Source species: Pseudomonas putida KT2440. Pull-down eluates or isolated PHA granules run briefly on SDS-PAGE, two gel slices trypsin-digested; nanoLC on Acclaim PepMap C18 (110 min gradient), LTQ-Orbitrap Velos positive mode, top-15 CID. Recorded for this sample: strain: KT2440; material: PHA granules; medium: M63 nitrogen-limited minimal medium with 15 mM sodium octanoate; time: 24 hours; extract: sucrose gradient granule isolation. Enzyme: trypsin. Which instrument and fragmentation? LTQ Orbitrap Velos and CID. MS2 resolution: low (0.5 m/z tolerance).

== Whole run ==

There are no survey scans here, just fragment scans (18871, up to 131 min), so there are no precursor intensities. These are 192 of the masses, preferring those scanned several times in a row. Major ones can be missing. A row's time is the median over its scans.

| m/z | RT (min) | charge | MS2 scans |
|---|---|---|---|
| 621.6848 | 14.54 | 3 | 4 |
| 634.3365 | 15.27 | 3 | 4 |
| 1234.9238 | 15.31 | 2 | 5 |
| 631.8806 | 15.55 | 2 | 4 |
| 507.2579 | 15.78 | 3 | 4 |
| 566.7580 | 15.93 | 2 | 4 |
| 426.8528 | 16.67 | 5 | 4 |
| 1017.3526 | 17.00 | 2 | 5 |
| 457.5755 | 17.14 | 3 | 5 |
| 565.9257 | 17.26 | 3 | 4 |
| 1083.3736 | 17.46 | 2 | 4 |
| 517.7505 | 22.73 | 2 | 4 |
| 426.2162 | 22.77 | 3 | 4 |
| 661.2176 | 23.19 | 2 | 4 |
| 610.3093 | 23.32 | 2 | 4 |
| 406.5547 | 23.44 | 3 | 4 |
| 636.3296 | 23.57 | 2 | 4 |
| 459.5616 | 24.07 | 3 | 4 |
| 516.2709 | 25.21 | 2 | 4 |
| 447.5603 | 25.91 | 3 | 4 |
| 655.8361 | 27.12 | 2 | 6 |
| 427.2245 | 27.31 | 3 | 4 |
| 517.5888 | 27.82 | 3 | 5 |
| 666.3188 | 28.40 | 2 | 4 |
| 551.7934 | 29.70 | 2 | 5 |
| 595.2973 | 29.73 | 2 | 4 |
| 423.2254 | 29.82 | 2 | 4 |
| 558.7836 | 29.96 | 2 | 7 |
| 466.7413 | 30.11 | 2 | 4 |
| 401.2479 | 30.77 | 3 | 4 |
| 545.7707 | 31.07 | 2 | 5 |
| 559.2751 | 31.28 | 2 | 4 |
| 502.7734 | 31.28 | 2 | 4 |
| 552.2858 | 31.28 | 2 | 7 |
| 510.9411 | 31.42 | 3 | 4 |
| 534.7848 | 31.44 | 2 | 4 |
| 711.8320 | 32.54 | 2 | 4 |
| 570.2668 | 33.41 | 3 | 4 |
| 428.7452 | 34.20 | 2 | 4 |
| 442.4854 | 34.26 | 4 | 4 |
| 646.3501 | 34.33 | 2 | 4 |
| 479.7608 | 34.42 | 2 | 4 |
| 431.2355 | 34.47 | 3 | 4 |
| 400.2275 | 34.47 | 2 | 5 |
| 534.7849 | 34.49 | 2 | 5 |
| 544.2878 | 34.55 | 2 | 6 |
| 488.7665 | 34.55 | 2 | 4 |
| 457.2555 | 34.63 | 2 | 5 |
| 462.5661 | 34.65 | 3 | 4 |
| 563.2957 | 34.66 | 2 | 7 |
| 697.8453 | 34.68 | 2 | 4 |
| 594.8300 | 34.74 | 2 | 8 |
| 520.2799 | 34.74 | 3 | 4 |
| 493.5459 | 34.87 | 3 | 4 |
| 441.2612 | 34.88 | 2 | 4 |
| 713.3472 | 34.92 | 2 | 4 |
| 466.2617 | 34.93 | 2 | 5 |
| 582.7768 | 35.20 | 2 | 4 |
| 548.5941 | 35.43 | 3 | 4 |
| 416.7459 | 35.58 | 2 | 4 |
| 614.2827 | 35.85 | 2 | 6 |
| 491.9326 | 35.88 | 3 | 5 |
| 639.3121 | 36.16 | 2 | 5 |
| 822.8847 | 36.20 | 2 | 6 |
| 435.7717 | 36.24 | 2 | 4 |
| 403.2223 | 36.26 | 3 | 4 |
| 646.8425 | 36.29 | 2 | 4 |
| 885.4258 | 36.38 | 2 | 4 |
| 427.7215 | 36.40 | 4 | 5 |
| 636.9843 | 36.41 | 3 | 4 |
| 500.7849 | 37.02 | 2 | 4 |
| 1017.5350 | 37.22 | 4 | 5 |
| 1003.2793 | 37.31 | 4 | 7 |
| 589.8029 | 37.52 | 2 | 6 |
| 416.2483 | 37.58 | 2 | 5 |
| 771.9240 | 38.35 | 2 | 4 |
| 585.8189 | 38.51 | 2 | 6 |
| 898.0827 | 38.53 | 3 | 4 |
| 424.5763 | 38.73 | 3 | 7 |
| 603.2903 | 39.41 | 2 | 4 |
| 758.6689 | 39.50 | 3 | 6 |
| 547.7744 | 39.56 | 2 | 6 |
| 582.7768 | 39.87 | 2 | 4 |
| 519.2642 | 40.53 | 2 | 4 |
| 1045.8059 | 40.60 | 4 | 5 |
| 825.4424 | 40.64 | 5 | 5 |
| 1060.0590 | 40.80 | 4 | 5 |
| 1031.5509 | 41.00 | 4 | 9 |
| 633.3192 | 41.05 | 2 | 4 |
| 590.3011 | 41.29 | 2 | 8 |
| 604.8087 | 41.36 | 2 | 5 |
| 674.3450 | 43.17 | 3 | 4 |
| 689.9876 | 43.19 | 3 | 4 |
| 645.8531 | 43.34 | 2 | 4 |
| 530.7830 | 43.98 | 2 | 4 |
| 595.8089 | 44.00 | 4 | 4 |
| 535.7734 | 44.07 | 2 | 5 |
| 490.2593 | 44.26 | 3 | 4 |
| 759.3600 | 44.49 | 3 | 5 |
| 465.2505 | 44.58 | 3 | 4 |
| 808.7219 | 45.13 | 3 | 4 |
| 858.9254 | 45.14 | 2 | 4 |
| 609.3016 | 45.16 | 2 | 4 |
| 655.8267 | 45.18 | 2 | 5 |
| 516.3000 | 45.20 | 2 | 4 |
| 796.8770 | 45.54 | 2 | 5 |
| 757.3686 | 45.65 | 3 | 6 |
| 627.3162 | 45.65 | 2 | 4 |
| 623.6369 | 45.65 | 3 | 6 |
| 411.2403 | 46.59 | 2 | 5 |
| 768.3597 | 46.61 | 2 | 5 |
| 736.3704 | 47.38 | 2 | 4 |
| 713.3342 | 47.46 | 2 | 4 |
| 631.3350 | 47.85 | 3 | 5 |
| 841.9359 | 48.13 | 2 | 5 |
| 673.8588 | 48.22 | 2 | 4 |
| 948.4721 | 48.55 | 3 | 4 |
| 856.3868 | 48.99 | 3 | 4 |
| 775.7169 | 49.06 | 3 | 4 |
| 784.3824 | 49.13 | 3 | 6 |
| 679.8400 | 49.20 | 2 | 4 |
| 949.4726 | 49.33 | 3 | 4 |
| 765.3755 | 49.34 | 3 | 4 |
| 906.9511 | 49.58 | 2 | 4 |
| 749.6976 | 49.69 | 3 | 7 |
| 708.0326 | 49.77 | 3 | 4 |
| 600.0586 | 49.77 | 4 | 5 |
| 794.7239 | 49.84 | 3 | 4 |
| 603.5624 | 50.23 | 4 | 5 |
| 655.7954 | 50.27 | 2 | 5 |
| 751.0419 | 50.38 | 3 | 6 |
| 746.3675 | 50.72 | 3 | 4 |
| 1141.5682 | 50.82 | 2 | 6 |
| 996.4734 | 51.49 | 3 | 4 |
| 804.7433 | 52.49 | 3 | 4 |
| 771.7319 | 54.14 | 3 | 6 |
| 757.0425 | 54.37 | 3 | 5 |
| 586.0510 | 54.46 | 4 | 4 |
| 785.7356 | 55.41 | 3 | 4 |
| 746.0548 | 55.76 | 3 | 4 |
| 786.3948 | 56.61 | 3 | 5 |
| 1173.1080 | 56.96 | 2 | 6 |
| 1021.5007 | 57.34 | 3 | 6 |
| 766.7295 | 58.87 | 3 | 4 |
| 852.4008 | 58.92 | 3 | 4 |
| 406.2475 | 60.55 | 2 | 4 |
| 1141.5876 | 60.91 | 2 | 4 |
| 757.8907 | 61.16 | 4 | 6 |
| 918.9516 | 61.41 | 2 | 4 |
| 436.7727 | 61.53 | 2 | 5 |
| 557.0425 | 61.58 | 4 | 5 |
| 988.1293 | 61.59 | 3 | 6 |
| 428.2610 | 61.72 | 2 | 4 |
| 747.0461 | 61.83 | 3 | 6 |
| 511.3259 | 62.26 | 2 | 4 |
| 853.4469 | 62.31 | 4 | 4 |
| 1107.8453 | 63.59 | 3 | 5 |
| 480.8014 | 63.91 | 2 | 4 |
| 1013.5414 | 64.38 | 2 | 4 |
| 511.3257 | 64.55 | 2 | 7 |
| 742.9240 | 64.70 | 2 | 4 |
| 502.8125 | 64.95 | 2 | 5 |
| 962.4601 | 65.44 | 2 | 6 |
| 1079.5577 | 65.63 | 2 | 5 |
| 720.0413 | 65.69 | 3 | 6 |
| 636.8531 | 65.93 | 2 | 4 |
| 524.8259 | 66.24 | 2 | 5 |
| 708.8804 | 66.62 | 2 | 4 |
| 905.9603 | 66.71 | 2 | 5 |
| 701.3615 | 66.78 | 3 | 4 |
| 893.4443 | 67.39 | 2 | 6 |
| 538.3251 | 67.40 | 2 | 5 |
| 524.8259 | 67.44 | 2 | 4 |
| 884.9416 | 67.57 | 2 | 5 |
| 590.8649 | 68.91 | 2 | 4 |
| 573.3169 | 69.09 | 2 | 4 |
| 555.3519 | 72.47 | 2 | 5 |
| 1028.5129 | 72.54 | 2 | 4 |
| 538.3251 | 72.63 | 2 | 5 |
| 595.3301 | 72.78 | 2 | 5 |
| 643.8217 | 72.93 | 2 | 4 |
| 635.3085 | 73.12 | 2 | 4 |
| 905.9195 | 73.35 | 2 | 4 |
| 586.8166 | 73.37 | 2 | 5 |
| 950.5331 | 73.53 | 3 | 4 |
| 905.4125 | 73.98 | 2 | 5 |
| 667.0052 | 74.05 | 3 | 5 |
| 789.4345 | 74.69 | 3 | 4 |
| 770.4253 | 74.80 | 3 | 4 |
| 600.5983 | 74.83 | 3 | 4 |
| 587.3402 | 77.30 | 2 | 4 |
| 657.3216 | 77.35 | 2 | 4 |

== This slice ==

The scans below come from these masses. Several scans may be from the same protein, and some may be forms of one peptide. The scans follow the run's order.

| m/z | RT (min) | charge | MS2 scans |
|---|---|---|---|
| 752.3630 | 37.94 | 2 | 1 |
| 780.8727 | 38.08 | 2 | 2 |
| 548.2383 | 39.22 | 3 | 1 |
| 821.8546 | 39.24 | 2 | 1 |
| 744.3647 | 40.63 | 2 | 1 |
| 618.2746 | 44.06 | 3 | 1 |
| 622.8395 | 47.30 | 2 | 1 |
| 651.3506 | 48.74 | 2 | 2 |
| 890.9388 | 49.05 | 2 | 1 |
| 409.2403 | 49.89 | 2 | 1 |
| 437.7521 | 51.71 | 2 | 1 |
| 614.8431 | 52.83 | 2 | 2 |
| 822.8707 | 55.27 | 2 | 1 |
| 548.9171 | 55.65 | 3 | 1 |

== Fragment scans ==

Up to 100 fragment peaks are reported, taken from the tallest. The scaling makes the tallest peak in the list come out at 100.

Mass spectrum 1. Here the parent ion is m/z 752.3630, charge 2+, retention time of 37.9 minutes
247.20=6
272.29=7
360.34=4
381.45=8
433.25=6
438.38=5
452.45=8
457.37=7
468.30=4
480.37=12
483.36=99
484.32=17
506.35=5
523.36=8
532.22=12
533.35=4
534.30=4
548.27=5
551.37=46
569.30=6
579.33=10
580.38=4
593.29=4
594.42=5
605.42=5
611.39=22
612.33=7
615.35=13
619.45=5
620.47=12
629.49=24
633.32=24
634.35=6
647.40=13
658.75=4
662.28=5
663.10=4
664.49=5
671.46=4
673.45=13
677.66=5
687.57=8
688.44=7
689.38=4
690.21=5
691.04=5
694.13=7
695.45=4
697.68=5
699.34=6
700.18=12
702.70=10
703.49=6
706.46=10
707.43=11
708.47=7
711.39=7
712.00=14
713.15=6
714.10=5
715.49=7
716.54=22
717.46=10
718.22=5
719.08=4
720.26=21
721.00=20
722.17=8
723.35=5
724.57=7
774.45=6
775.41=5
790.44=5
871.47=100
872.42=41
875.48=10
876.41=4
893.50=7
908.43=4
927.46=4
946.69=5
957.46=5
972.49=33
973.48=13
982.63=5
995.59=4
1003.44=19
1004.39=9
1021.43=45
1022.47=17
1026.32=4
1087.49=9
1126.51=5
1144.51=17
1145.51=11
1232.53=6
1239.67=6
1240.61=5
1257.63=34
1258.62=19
Fragment ions: [(247.20, "b2"), (272.29, "y2"), (360.34, "b3"), (483.36, "y4"), (484.32, "y4+i"), (532.22, "b5"), (533.35, "b5+i"), (593.29, "y5-H2O"), (611.39, "y5"), (612.33, "y5+i"), (615.35, "b6-H2O"), (620.47, "y11-H2O^2"), (629.49, "y11^2"), (633.32, "b6"), (634.35, "b6+i"), (774.45, "y6"), (871.47, "y7"), (872.42, "y7+i"), (875.48, "b8-H2O"), (876.41, "b8-H2O+i"), (893.50, "b8"), (972.49, "y8"), (973.48, "y8+i"), (1003.44, "b9-H2O"), (1004.39, "b9-H2O+i"), (1021.43, "b9"), (1022.47, "b9+i"), (1087.49, "y9"), (1126.51, "y10-H2O"), (1144.51, "y10"), (1145.51, "y10+i"), (1232.53, "b11"), (1239.67, "y11-H2O"), (1257.63, "y11"), (1258.62, "y11+i")]
Peptide: VM[+15.9949]LGDTPYQPNPR (0.99)
Source protein: Poly(3-hydroxyalkanoate) polymerase 2 (phaC-II, Q88D23)

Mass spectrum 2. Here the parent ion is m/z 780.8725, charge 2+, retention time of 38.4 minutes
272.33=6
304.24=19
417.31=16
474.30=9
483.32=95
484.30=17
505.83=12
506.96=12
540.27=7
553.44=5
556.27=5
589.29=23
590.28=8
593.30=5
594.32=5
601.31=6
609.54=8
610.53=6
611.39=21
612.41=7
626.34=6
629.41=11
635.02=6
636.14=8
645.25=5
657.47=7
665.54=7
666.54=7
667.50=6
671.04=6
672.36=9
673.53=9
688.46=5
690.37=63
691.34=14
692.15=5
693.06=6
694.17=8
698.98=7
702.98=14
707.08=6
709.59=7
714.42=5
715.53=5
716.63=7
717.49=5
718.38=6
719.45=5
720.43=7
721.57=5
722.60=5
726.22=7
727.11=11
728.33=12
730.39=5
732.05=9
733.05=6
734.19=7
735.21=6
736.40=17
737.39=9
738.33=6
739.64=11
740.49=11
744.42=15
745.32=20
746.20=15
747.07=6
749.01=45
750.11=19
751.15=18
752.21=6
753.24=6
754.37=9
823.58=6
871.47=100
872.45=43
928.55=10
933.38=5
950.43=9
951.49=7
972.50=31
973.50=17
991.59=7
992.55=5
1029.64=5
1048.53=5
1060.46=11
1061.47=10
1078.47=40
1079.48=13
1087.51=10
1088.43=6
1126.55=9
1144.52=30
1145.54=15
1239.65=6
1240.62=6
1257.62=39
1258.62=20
Compared with scan 1, this peptide measures about 57.02 Da heavier. Shared peaks include scan 1's y4, y5, y7, y8, y9, y10, y11 and y11^2. Moved by the same mass: that scan's b2 to 304.24, b3 to 417.31, b5 to 589.29, b6 to 690.37, b8 to 950.43.
Fragment ions: [(272.33, "y2"), (304.24, "b2"), (417.31, "b3"), (474.30, "b4"), (483.32, "y4"), (484.30, "y4+i"), (589.29, "b5"), (590.28, "b5+i"), (593.30, "y5-H2O"), (611.39, "y5"), (612.41, "y5+i"), (629.41, "y11^2"), (672.36, "b6-H2O"), (690.37, "b6"), (691.34, "b6+i"), (702.98, "y12^2"), (871.47, "y7"), (872.45, "y7+i"), (950.43, "b8"), (951.49, "b8+i"), (972.50, "y8"), (973.50, "y8+i"), (1060.46, "b9-H2O"), (1078.47, "b9"), (1079.48, "b9+i"), (1087.51, "y9"), (1088.43, "y9+i"), (1126.55, "y10-H2O"), (1144.52, "y10"), (1145.54, "y10+i"), (1239.65, "y11-H2O"), (1257.62, "y11"), (1258.62, "y11+i")]
Peptide: [+57.0215]-VM[+15.9949]LGDTPYQPNPR (0.85)
Source protein: Poly(3-hydroxyalkanoate) polymerase 2 (phaC-II, Q88D23)

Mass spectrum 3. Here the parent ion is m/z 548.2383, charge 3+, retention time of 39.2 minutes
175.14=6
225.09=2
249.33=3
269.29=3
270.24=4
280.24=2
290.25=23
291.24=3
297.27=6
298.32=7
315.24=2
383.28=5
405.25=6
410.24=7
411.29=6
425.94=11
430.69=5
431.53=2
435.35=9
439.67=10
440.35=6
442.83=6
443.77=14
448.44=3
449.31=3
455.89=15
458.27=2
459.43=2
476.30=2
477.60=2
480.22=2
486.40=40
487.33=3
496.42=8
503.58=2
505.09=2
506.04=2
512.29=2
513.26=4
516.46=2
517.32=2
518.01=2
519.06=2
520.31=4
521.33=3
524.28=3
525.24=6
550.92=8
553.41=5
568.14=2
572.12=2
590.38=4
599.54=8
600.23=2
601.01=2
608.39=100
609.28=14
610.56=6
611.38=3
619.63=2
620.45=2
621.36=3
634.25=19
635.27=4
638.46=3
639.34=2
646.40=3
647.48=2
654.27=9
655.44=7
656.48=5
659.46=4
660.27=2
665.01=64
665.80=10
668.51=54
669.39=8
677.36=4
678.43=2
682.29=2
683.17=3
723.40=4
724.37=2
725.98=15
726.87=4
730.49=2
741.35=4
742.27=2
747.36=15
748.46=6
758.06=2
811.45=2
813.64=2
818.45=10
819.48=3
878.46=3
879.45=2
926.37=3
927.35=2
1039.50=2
Fragment ions: [(175.14, "y1"), (290.25, "y2"), (315.24, "b2"), (405.25, "y3"), (439.67, "b7-H2O^2"), (442.83, "y7^2"), (443.77, "y11^3"), (486.40, "y8^2"), (520.31, "y4"), (550.92, "y9^2"), (608.39, "y10^2"), (634.25, "y5"), (635.27, "y5+i"), (654.27, "b5-H2O"), (665.01, "y11^2"), (668.51, "b11-H2O^2"), (725.98, "b12-H2O^2"), (747.36, "y6"), (748.46, "y6+i")]
Peptide: QWIDESHLNDDDR (0.99)
Source protein: Poly(3-hydroxyalkanoate) polymerase 2 (phaC-II, Q88D23)

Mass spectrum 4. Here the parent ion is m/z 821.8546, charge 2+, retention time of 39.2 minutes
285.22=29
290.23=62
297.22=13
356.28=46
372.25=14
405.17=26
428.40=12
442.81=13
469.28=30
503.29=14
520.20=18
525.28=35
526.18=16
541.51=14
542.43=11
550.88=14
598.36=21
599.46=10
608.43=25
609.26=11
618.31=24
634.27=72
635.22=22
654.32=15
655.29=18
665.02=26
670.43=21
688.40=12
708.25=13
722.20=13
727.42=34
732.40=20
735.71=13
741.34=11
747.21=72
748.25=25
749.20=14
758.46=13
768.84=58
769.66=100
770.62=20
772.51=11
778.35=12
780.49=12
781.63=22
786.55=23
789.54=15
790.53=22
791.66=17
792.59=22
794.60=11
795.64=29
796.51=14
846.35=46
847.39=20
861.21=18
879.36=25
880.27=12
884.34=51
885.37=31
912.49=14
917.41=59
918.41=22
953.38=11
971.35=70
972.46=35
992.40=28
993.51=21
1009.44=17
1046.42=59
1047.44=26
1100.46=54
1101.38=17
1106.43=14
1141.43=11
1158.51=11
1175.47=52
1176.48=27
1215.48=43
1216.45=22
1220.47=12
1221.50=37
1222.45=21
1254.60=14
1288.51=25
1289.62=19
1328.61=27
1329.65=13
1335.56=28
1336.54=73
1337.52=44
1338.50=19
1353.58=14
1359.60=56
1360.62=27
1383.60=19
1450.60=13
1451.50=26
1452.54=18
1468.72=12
Same neutral mass as scan 3, in a different charge state and at about the same time. Recurring here: scan 3's y3, y4, y5, y6, y7^2, y9^2, y10^2 and y11^2.
Fragment ions: [(290.23, "y2"), (297.22, "b2-H2O"), (405.17, "y3"), (442.81, "y7^2"), (520.20, "y4"), (525.28, "b4-H2O"), (550.88, "y9^2"), (608.43, "y10^2"), (634.27, "y5"), (635.22, "y5+i"), (654.32, "b5-H2O"), (655.29, "b5-NH3"), (665.02, "y11^2"), (741.34, "b6-H2O"), (747.21, "y6"), (748.25, "y6+i"), (879.36, "b7-NH3"), (880.27, "b7-NH3+i"), (884.34, "y7"), (885.37, "y7+i"), (953.38, "y8-H2O"), (971.35, "y8"), (972.46, "y8+i"), (992.40, "b8-NH3"), (993.51, "b8-NH3+i"), (1009.44, "b8"), (1100.46, "y9"), (1101.38, "y9+i"), (1215.48, "y10"), (1216.45, "y10+i"), (1220.47, "b10-H2O"), (1221.50, "b10-NH3"), (1222.45, "b10-NH3+i"), (1328.61, "y11"), (1329.65, "y11+i"), (1335.56, "b11-H2O"), (1336.54, "b11-NH3"), (1337.52, "b11-NH3+i"), (1353.58, "b11"), (1450.60, "b12-H2O"), (1468.72, "b12")]
Peptide: QWIDESHLNDDDR (0.99)
Source protein: Poly(3-hydroxyalkanoate) polymerase 2 (phaC-II, Q88D23)

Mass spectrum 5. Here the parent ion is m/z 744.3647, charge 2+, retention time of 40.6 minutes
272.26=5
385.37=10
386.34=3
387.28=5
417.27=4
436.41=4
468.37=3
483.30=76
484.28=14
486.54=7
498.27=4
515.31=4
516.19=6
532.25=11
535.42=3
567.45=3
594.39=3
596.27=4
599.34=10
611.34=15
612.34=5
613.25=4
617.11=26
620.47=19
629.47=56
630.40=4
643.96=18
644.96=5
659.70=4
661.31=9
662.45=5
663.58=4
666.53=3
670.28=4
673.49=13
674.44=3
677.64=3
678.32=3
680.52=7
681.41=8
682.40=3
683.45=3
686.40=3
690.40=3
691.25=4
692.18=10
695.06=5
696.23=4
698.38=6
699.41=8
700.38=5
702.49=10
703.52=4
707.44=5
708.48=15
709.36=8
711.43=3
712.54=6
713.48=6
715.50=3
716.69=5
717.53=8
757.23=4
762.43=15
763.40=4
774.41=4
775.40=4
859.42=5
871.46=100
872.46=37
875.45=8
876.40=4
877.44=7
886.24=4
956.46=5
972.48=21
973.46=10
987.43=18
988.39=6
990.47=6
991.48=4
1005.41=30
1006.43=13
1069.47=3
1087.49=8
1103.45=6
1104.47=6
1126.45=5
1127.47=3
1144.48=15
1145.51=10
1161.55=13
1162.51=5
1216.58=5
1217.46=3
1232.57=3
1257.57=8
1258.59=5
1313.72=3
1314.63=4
Relative to scan 1, this peptide measures about 16.00 Da lighter. Shared peaks include that scan's y5, y6, y7, y8, y9, y10, y11 and y11^2. Shifted by that mass: that scan's b5 to 516.19, b8 to 877.44, b9 to 1005.41, b11 to 1216.58.
Fragment ions: [(272.26, "y2"), (483.30, "y4"), (484.28, "y4+i"), (498.27, "b5-H2O"), (516.19, "b5"), (599.34, "b6-H2O"), (611.34, "y5"), (612.34, "y5+i"), (620.47, "y11-H2O^2"), (629.47, "y11^2"), (774.41, "y6"), (859.42, "b8-H2O"), (871.46, "y7"), (872.46, "y7+i"), (877.44, "b8"), (972.48, "y8"), (973.46, "y8+i"), (987.43, "b9-H2O"), (1005.41, "b9"), (1006.43, "b9+i"), (1069.47, "y9-H2O"), (1087.49, "y9"), (1126.45, "y10-H2O"), (1144.48, "y10"), (1145.51, "y10+i"), (1216.58, "b11"), (1217.46, "b11+i"), (1257.57, "y11"), (1258.59, "y11+i"), (1313.72, "b12")]
Peptide: VMLGDTPYQPNPR (0.99)
Source protein: Poly(3-hydroxyalkanoate) polymerase 2 (phaC-II, Q88D23)

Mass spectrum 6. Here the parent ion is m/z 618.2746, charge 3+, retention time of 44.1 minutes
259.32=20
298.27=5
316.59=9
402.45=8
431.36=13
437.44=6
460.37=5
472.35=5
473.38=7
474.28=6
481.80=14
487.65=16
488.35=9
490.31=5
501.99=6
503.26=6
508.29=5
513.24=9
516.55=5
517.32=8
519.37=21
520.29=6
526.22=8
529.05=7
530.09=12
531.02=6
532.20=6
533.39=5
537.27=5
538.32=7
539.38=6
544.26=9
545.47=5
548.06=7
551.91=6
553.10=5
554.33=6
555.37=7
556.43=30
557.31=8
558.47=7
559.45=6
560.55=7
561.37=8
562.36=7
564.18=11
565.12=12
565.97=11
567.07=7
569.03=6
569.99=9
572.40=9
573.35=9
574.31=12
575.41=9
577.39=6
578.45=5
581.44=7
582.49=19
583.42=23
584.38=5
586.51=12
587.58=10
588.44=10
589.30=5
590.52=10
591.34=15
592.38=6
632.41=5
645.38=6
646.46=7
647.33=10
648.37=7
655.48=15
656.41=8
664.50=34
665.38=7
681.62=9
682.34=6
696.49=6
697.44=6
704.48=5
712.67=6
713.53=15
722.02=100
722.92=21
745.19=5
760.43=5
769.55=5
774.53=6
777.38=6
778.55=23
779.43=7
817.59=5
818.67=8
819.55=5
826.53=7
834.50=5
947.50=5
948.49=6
Fragment ions: [(259.32, "y4^2"), (402.45, "y3"), (431.36, "y7^2 or b7-H2O^2"), (481.80, "y12^3"), (487.65, "y8^2 or b8-H2O^2"), (517.32, "y4"), (519.37, "y13^3"), (526.22, "b4"), (556.43, "y9^2"), (632.41, "y5"), (655.48, "y11-H2O^2 or b5"), (664.50, "y11^2"), (722.02, "y12^2"), (778.55, "y13^2")]
Peptide: [-17.0265]-QWIDESHLNDDDRAR (0.99)
Source protein: Poly(3-hydroxyalkanoate) polymerase 2 (phaC-II, Q88D23)

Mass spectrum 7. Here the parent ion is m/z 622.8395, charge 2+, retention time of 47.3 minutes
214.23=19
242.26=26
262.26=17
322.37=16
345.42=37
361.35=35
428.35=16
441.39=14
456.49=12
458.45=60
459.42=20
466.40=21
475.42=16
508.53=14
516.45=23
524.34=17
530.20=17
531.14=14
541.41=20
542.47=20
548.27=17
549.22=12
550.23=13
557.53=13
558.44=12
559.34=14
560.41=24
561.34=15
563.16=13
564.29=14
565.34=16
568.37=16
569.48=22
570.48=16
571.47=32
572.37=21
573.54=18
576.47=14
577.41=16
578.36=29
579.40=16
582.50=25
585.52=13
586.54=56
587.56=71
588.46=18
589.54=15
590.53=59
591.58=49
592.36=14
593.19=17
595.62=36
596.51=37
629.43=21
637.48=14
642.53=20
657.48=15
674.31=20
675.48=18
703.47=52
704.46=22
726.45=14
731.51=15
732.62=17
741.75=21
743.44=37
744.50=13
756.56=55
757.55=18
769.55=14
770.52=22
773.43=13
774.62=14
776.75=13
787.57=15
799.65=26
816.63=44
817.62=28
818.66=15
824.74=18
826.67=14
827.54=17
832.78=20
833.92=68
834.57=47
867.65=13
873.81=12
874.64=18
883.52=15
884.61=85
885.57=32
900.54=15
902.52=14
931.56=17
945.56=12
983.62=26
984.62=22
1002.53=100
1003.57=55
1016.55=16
Fragment ions: [(262.26, "b2"), (345.42, "y3"), (361.35, "b3"), (458.45, "y4"), (459.42, "y4+i"), (571.47, "y5"), (642.53, "y6"), (674.31, "b6"), (756.56, "y7"), (757.55, "y7+i"), (787.57, "b7"), (883.52, "b8-NH3"), (884.61, "y8"), (885.57, "y8+i"), (900.54, "b8"), (983.62, "y9")]
Peptide: M[+15.9949]NVQNAILGLR (0.99)
Source protein: Poly(3-hydroxyalkanoate) polymerase 2 (phaC-II, Q88D23)

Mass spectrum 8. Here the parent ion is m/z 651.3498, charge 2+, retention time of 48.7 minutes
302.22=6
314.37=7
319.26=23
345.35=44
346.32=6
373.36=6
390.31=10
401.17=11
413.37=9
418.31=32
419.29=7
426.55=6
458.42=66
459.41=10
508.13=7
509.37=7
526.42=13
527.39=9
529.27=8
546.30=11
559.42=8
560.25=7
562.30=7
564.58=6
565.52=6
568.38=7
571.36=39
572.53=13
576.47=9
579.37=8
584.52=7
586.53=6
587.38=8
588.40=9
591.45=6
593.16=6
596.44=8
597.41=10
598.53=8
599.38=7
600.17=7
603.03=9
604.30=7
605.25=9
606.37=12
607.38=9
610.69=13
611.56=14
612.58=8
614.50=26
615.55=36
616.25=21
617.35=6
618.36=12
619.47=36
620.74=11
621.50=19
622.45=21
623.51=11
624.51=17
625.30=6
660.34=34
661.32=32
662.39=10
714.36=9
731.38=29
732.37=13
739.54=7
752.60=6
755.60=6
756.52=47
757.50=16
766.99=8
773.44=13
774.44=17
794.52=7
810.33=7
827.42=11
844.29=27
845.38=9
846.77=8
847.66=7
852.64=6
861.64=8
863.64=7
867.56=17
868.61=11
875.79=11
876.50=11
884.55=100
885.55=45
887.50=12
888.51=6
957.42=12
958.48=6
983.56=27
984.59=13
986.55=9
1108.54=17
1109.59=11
Relative to scan 7, this peptide measures about 57.02 Da heavier. The peaks in common include scan 7's y3, y4, y5, y7, y8 and y9. Moved by the same mass: scan 7's b2 to 319.26, b3 to 418.31, b6 to 731.38, b7 to 844.29, b8 to 957.42.
Fragment ions: [(302.22, "b2-NH3"), (319.26, "b2"), (345.35, "y3"), (390.31, "a3"), (401.17, "b3-NH3"), (418.31, "b3"), (419.29, "b3+i"), (458.42, "y4"), (459.41, "y4+i"), (529.27, "b4-NH3"), (546.30, "b4"), (571.36, "y5"), (572.53, "y5+i"), (660.34, "b5"), (714.36, "b6-NH3"), (731.38, "b6"), (732.37, "b6+i"), (739.54, "y7-NH3"), (756.52, "y7"), (757.50, "y7+i"), (827.42, "b7-NH3"), (844.29, "b7"), (845.38, "b7+i"), (867.56, "y8-NH3"), (868.61, "y8-NH3+i"), (884.55, "y8"), (885.55, "y8+i"), (957.42, "b8"), (958.48, "b8+i"), (983.56, "y9"), (984.59, "y9+i")]
Peptide: [+57.0215]-M[+15.9949]NVQNAILGLR (0.65)
Source protein: Poly(3-hydroxyalkanoate) polymerase 2 (phaC-II, Q88D23), if the peptide is right

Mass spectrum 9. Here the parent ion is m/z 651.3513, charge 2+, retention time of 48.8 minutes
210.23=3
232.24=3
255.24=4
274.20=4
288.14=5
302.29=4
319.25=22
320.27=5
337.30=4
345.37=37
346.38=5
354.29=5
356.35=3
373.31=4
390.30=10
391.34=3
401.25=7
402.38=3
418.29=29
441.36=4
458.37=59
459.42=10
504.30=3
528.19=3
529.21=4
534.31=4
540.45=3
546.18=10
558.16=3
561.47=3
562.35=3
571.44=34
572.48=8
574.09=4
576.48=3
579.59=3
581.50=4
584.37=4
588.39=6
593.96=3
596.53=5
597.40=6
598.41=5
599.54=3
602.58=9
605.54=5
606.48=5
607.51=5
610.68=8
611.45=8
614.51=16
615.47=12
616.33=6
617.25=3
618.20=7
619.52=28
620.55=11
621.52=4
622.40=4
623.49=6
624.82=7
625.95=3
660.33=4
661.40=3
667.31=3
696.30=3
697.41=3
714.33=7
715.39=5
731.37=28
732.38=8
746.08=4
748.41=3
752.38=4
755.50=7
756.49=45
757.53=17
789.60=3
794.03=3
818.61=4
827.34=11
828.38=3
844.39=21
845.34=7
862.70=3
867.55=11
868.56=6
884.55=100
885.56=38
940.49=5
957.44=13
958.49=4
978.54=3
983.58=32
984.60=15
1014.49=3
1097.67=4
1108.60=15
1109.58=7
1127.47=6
Relative to scan 7, this peptide measures about 57.02 Da heavier. The peaks in common include scan 7's y3, y4, y5, y7, y8 and y9. Shifted by that mass: that scan's b2 to 319.25, b3 to 418.29, b6 to 731.37, b7 to 844.39, b8 to 957.44.
Fragment ions: [(288.14, "y2"), (319.25, "b2"), (345.37, "y3"), (390.30, "a3"), (401.25, "b3-NH3"), (418.29, "b3"), (441.36, "y4-NH3"), (458.37, "y4"), (459.42, "y4+i"), (528.19, "b4-H2O"), (529.21, "b4-NH3"), (546.18, "b4"), (571.44, "y5"), (572.48, "y5+i"), (660.33, "b5"), (714.33, "b6-NH3"), (731.37, "b6"), (732.38, "b6+i"), (756.49, "y7"), (757.53, "y7+i"), (827.34, "b7-NH3"), (828.38, "b7-NH3+i"), (844.39, "b7"), (845.34, "b7+i"), (867.55, "y8-NH3"), (868.56, "y8-NH3+i"), (884.55, "y8"), (885.56, "y8+i"), (940.49, "b8-NH3"), (957.44, "b8"), (958.49, "b8+i"), (983.58, "y9"), (984.60, "y9+i"), (1014.49, "b9"), (1097.67, "y10")]
Peptide: [+57.0215]-M[+15.9949]NVQNAILGLR (0.85)
Source protein: Poly(3-hydroxyalkanoate) polymerase 2 (phaC-II, Q88D23)

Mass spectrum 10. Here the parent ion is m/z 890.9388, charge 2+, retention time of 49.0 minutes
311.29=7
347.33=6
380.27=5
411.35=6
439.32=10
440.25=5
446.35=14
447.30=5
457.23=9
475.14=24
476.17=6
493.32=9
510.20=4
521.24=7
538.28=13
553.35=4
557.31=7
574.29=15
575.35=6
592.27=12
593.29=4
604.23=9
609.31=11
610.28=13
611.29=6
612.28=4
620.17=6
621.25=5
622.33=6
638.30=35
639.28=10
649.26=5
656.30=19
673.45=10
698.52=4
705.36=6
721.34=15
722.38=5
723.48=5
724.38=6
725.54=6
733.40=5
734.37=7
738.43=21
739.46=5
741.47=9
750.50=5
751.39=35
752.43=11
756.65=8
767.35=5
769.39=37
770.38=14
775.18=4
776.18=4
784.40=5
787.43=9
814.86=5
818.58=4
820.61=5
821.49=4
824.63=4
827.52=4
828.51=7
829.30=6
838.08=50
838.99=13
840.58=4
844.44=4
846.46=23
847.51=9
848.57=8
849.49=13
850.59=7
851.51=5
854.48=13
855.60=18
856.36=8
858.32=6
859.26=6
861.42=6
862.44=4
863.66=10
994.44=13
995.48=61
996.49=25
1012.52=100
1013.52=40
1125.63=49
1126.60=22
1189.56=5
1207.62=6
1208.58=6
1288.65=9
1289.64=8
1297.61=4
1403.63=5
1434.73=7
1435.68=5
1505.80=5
Fragment ions: [(347.33, "y3"), (446.35, "y4"), (447.30, "y4+i"), (475.14, "b4-H2O"), (493.32, "b4"), (557.31, "y5-NH3"), (574.29, "y5"), (575.35, "y5+i"), (638.30, "b5-H2O"), (639.28, "b5-H2O+i"), (656.30, "b5"), (673.45, "y6"), (751.39, "b6-H2O"), (752.43, "b6-H2O+i"), (769.39, "b6"), (787.43, "y7"), (994.44, "b8"), (995.48, "y9-NH3"), (996.49, "y9-NH3+i"), (1012.52, "y9"), (1013.52, "y9+i"), (1125.63, "y10"), (1126.60, "y10+i"), (1189.56, "b10-H2O"), (1207.62, "b10"), (1288.65, "y11"), (1289.64, "y11+i"), (1403.63, "y12"), (1434.73, "b12"), (1435.68, "b12+i"), (1505.80, "b13")]
Peptide: EFTDYIQPNVQVAEK (0.95); or EFTDYIPQNVQVAEK (0.05)
Source protein: Methionine ABC transporter, periplasmic binding protein (metQ, Q88RL7)

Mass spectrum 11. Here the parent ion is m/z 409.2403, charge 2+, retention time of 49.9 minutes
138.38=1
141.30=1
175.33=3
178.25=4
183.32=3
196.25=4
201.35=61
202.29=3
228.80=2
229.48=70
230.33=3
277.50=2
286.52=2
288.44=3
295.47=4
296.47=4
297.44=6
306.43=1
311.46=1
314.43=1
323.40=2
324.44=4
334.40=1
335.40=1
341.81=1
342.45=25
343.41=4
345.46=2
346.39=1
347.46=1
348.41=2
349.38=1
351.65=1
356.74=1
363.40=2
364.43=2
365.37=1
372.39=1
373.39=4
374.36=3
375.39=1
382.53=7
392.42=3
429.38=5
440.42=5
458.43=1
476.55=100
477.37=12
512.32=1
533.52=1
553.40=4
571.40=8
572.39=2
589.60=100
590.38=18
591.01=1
Fragment ions: [(175.33, "y1"), (201.35, "a2"), (229.48, "b2"), (288.44, "y2"), (295.47, "y5^2"), (324.44, "b3-H2O"), (342.45, "b3"), (429.38, "b4"), (476.55, "y4"), (477.37, "y4+i"), (589.60, "y5")]
Peptide: DLLSTLR (0.99)
Source protein: Poly(3-hydroxyalkanoate) polymerase 2 (phaC-II, Q88D23)

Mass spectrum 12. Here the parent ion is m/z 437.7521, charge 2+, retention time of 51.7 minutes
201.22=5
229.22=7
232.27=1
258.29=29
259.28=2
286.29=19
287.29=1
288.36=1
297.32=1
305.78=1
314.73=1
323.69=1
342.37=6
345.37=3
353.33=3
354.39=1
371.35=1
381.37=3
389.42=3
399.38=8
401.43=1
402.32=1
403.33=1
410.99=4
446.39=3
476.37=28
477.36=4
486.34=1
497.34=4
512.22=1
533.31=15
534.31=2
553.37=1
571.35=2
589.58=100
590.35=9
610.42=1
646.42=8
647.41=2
Fragment ions: [(258.29, "a2"), (286.29, "b2"), (381.37, "b3-H2O"), (389.42, "y3"), (399.38, "b3"), (476.37, "y4"), (477.36, "y4+i"), (589.58, "y5")]
Peptide: [+57.0215]-DLLSTLR (0.30); or D[+57.0215]LLSTLR (0.25)
Source protein: Poly(3-hydroxyalkanoate) polymerase 2 (phaC-II, Q88D23), if the peptide is right

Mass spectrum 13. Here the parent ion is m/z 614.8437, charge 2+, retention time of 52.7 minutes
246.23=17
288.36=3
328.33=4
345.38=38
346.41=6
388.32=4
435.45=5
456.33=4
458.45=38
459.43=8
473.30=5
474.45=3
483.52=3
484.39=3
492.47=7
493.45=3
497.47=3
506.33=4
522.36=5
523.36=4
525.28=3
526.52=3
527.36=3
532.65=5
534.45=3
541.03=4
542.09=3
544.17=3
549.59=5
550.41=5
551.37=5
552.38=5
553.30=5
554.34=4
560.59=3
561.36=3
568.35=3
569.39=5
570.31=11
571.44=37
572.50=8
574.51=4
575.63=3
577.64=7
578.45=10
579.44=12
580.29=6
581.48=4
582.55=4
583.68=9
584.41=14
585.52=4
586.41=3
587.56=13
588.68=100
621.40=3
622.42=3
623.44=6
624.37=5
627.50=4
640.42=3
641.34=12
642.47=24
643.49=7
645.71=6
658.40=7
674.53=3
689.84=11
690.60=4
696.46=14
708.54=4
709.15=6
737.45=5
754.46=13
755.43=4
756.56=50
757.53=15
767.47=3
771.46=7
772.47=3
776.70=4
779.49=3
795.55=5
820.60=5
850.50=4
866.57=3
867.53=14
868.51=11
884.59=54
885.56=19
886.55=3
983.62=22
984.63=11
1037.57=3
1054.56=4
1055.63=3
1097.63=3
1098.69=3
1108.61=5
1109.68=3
Against scan 7, this peptide measures about 15.99 Da lighter. Shared peaks include scan 7's y3, y4, y5, y6, y7 and y9. Shifted by that mass: that scan's b2 to 246.23, b6 to 658.40, b7 to 771.46.
Fragment ions: [(246.23, "b2"), (288.36, "y2"), (345.38, "y3"), (456.33, "b4-NH3"), (458.45, "y4"), (459.43, "y4+i"), (473.30, "b4"), (569.39, "b5-H2O"), (570.31, "b5-NH3"), (571.44, "y5"), (572.50, "y5+i"), (587.56, "b5"), (640.42, "b6-H2O"), (641.34, "b6-NH3"), (642.47, "y6"), (643.49, "y6+i"), (658.40, "b6"), (754.46, "b7-NH3"), (755.43, "b7-NH3+i"), (756.56, "y7"), (757.53, "y7+i"), (771.46, "b7"), (772.47, "b7+i"), (867.53, "b8-NH3 or y8-NH3"), (884.59, "y8 or b8"), (983.62, "y9"), (984.63, "y9+i"), (1054.56, "b10"), (1055.63, "b10+i")]
Peptide: MNVQNAILGLR (0.99)
Source protein: Poly(3-hydroxyalkanoate) polymerase 2 (phaC-II, Q88D23)

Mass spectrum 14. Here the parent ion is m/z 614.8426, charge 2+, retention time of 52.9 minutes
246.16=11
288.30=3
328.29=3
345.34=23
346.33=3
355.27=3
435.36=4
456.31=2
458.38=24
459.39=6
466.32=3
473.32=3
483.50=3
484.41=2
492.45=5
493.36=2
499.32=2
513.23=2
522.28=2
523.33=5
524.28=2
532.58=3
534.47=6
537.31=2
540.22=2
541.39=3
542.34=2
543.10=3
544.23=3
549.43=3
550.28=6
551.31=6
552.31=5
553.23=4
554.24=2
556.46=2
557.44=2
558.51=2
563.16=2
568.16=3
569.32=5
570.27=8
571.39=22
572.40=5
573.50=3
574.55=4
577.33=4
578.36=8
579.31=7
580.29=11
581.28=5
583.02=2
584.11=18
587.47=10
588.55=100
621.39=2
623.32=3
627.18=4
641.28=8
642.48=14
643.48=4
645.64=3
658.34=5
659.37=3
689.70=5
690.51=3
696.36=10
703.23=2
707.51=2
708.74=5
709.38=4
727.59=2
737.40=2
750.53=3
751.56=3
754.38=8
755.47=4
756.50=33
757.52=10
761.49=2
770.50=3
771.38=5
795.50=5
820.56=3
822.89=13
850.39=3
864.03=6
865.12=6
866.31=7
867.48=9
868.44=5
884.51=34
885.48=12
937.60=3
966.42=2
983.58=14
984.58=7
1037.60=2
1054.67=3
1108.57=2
Same precursor as scan 13 and at about the same time. The peaks in common include scan 13's b7, b10, y2, y4, y5, y6, y7 and y9.
Fragment ions: [(246.16, "b2"), (288.30, "y2"), (345.34, "y3 or b3"), (456.31, "b4-NH3"), (458.38, "y4"), (459.39, "y4+i"), (473.32, "b4"), (569.32, "b5-H2O"), (570.27, "b5-NH3"), (571.39, "y5"), (572.40, "y5+i"), (587.47, "b5"), (641.28, "b6-NH3"), (642.48, "y6"), (643.48, "y6+i"), (658.34, "b6"), (659.37, "b6+i"), (754.38, "b7-NH3"), (755.47, "b7-NH3+i"), (756.50, "y7"), (757.52, "y7+i"), (771.38, "b7"), (867.48, "b8-NH3 or y8-NH3"), (884.51, "y8 or b8"), (983.58, "y9"), (984.58, "y9+i"), (1037.60, "b10-NH3"), (1054.67, "b10")]
Peptide: MNVQNAILGLR (0.99)
Source protein: Poly(3-hydroxyalkanoate) polymerase 2 (phaC-II, Q88D23)

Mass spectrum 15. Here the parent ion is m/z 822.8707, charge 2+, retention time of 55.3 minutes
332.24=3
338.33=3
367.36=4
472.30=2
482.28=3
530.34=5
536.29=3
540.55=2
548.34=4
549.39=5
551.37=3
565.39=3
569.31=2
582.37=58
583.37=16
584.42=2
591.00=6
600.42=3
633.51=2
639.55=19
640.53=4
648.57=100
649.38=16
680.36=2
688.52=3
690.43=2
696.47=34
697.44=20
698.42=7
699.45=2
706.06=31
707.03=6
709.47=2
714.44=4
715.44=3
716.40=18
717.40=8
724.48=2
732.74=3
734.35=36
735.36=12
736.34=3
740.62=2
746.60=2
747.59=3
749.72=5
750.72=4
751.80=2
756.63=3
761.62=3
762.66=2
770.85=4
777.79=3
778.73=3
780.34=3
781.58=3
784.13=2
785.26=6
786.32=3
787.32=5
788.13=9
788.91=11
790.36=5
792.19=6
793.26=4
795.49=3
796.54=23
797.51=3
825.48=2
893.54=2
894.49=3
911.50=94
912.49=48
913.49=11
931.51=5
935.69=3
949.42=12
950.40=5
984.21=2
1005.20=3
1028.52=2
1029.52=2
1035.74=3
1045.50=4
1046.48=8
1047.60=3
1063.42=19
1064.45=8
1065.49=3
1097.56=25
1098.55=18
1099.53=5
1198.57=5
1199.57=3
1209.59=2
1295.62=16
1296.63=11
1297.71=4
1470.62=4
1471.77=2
Fragment ions: [(332.24, "b3-H2O"), (338.33, "y2"), (530.34, "b5-H2O"), (548.34, "b5"), (565.39, "y4-NH3"), (582.37, "y4"), (583.37, "y4+i"), (639.55, "y10-H2O^2"), (648.57, "y10^2"), (696.47, "y5"), (697.44, "y5+i"), (706.06, "y11^2"), (716.40, "b6-H2O"), (717.40, "b6-H2O+i"), (734.35, "b6"), (735.36, "b6+i"), (893.54, "y7-H2O"), (894.49, "y7-NH3"), (911.50, "y7"), (912.49, "y7+i"), (931.51, "b8-H2O"), (949.42, "b8"), (950.40, "b8+i"), (1045.50, "b9-H2O"), (1046.48, "b9-NH3"), (1047.60, "b9-NH3+i"), (1063.42, "b9"), (1064.45, "b9+i"), (1097.56, "y8"), (1098.55, "y8+i"), (1198.57, "y9"), (1199.57, "y9+i"), (1295.62, "y10"), (1296.63, "y10+i"), (1470.62, "b12"), (1471.77, "b12+i")]
Peptide: FSDPTWSQNPFYR (0.99)
Source protein: Poly(3-hydroxyalkanoate) polymerase 2 (phaC-II, Q88D23)

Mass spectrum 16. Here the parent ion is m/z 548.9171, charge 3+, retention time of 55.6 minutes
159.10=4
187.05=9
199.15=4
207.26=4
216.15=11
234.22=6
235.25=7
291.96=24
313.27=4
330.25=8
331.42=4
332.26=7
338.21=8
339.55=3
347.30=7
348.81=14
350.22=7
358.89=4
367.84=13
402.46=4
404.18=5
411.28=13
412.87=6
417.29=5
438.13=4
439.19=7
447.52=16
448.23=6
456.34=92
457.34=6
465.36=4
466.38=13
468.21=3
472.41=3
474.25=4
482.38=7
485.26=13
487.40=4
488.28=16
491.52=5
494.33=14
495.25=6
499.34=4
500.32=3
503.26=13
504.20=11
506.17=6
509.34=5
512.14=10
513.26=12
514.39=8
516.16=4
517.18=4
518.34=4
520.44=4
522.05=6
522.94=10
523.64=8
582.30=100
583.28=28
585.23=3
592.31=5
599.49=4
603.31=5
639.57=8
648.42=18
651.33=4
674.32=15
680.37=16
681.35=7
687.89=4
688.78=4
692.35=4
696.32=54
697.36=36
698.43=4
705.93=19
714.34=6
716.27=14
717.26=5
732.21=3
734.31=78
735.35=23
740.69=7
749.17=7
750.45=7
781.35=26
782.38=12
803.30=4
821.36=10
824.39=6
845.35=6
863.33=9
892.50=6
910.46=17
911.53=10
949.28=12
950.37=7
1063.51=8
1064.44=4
Same neutral mass as scan 15, in a different charge state and at about the same time. Recurring here: that scan's b6, b8, b9, y2, y4, y5, y10^2 and y11^2.
Fragment ions: [(159.10, "imm(W)"), (235.25, "b2"), (338.21, "y2"), (348.81, "y5^2"), (350.22, "b3"), (367.84, "b6^2"), (411.28, "b7^2"), (456.34, "y7^2"), (466.38, "b8-H2O^2"), (468.21, "y3-NH3"), (485.26, "y3"), (582.30, "y4"), (583.28, "y4+i"), (648.42, "y10^2"), (696.32, "y5"), (705.93, "y11^2"), (716.27, "b6-H2O"), (717.26, "b6-H2O+i"), (734.31, "b6"), (735.35, "b6+i"), (803.30, "b7-H2O"), (821.36, "b7"), (824.39, "y6"), (949.28, "b8"), (950.37, "b8+i"), (1063.51, "b9"), (1064.44, "b9+i")]
Peptide: FSDPTWSQNPFYR (0.99)
Source protein: Poly(3-hydroxyalkanoate) polymerase 2 (phaC-II, Q88D23)

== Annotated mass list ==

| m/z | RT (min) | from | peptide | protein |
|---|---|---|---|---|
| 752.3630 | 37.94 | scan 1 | VM[+15.9949]LGDTPYQPNPR | phaC-II |
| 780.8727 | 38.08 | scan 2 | [+57.0215]-VM[+15.9949]LGDTPYQPNPR | phaC-II |
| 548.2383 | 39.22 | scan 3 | QWIDESHLNDDDR | phaC-II |
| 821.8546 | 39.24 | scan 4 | QWIDESHLNDDDR | phaC-II |
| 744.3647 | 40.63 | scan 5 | VMLGDTPYQPNPR | phaC-II |
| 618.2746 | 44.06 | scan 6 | [-17.0265]-QWIDESHLNDDDRAR | phaC-II |
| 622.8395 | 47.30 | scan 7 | M[+15.9949]NVQNAILGLR | phaC-II |
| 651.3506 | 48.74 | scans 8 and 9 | [+57.0215]-M[+15.9949]NVQNAILGLR | phaC-II |
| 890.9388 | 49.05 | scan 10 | EFTDYIQPNVQVAEK | metQ |
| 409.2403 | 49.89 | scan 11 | DLLSTLR | phaC-II |
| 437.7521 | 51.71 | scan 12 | [+57.0215]-DLLSTLR (only a guess) | phaC-II, if the peptide is right |
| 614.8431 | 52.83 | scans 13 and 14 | MNVQNAILGLR | phaC-II |
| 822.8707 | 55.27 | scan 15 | FSDPTWSQNPFYR | phaC-II |
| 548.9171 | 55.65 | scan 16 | FSDPTWSQNPFYR | phaC-II |

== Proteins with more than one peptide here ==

- Scans 1, 2, 3, 4, 5, 6, 7, 9, 11, 13, 14, 15 and 16: 6 peptides of Poly(3-hydroxyalkanoate) polymerase 2 (phaC-II, Q88D23). These scans cover residues 17-27, 30-36, 63-75, 79-91 and 106-120 of its 560 residues. Scans 8 and 12 may belong here too.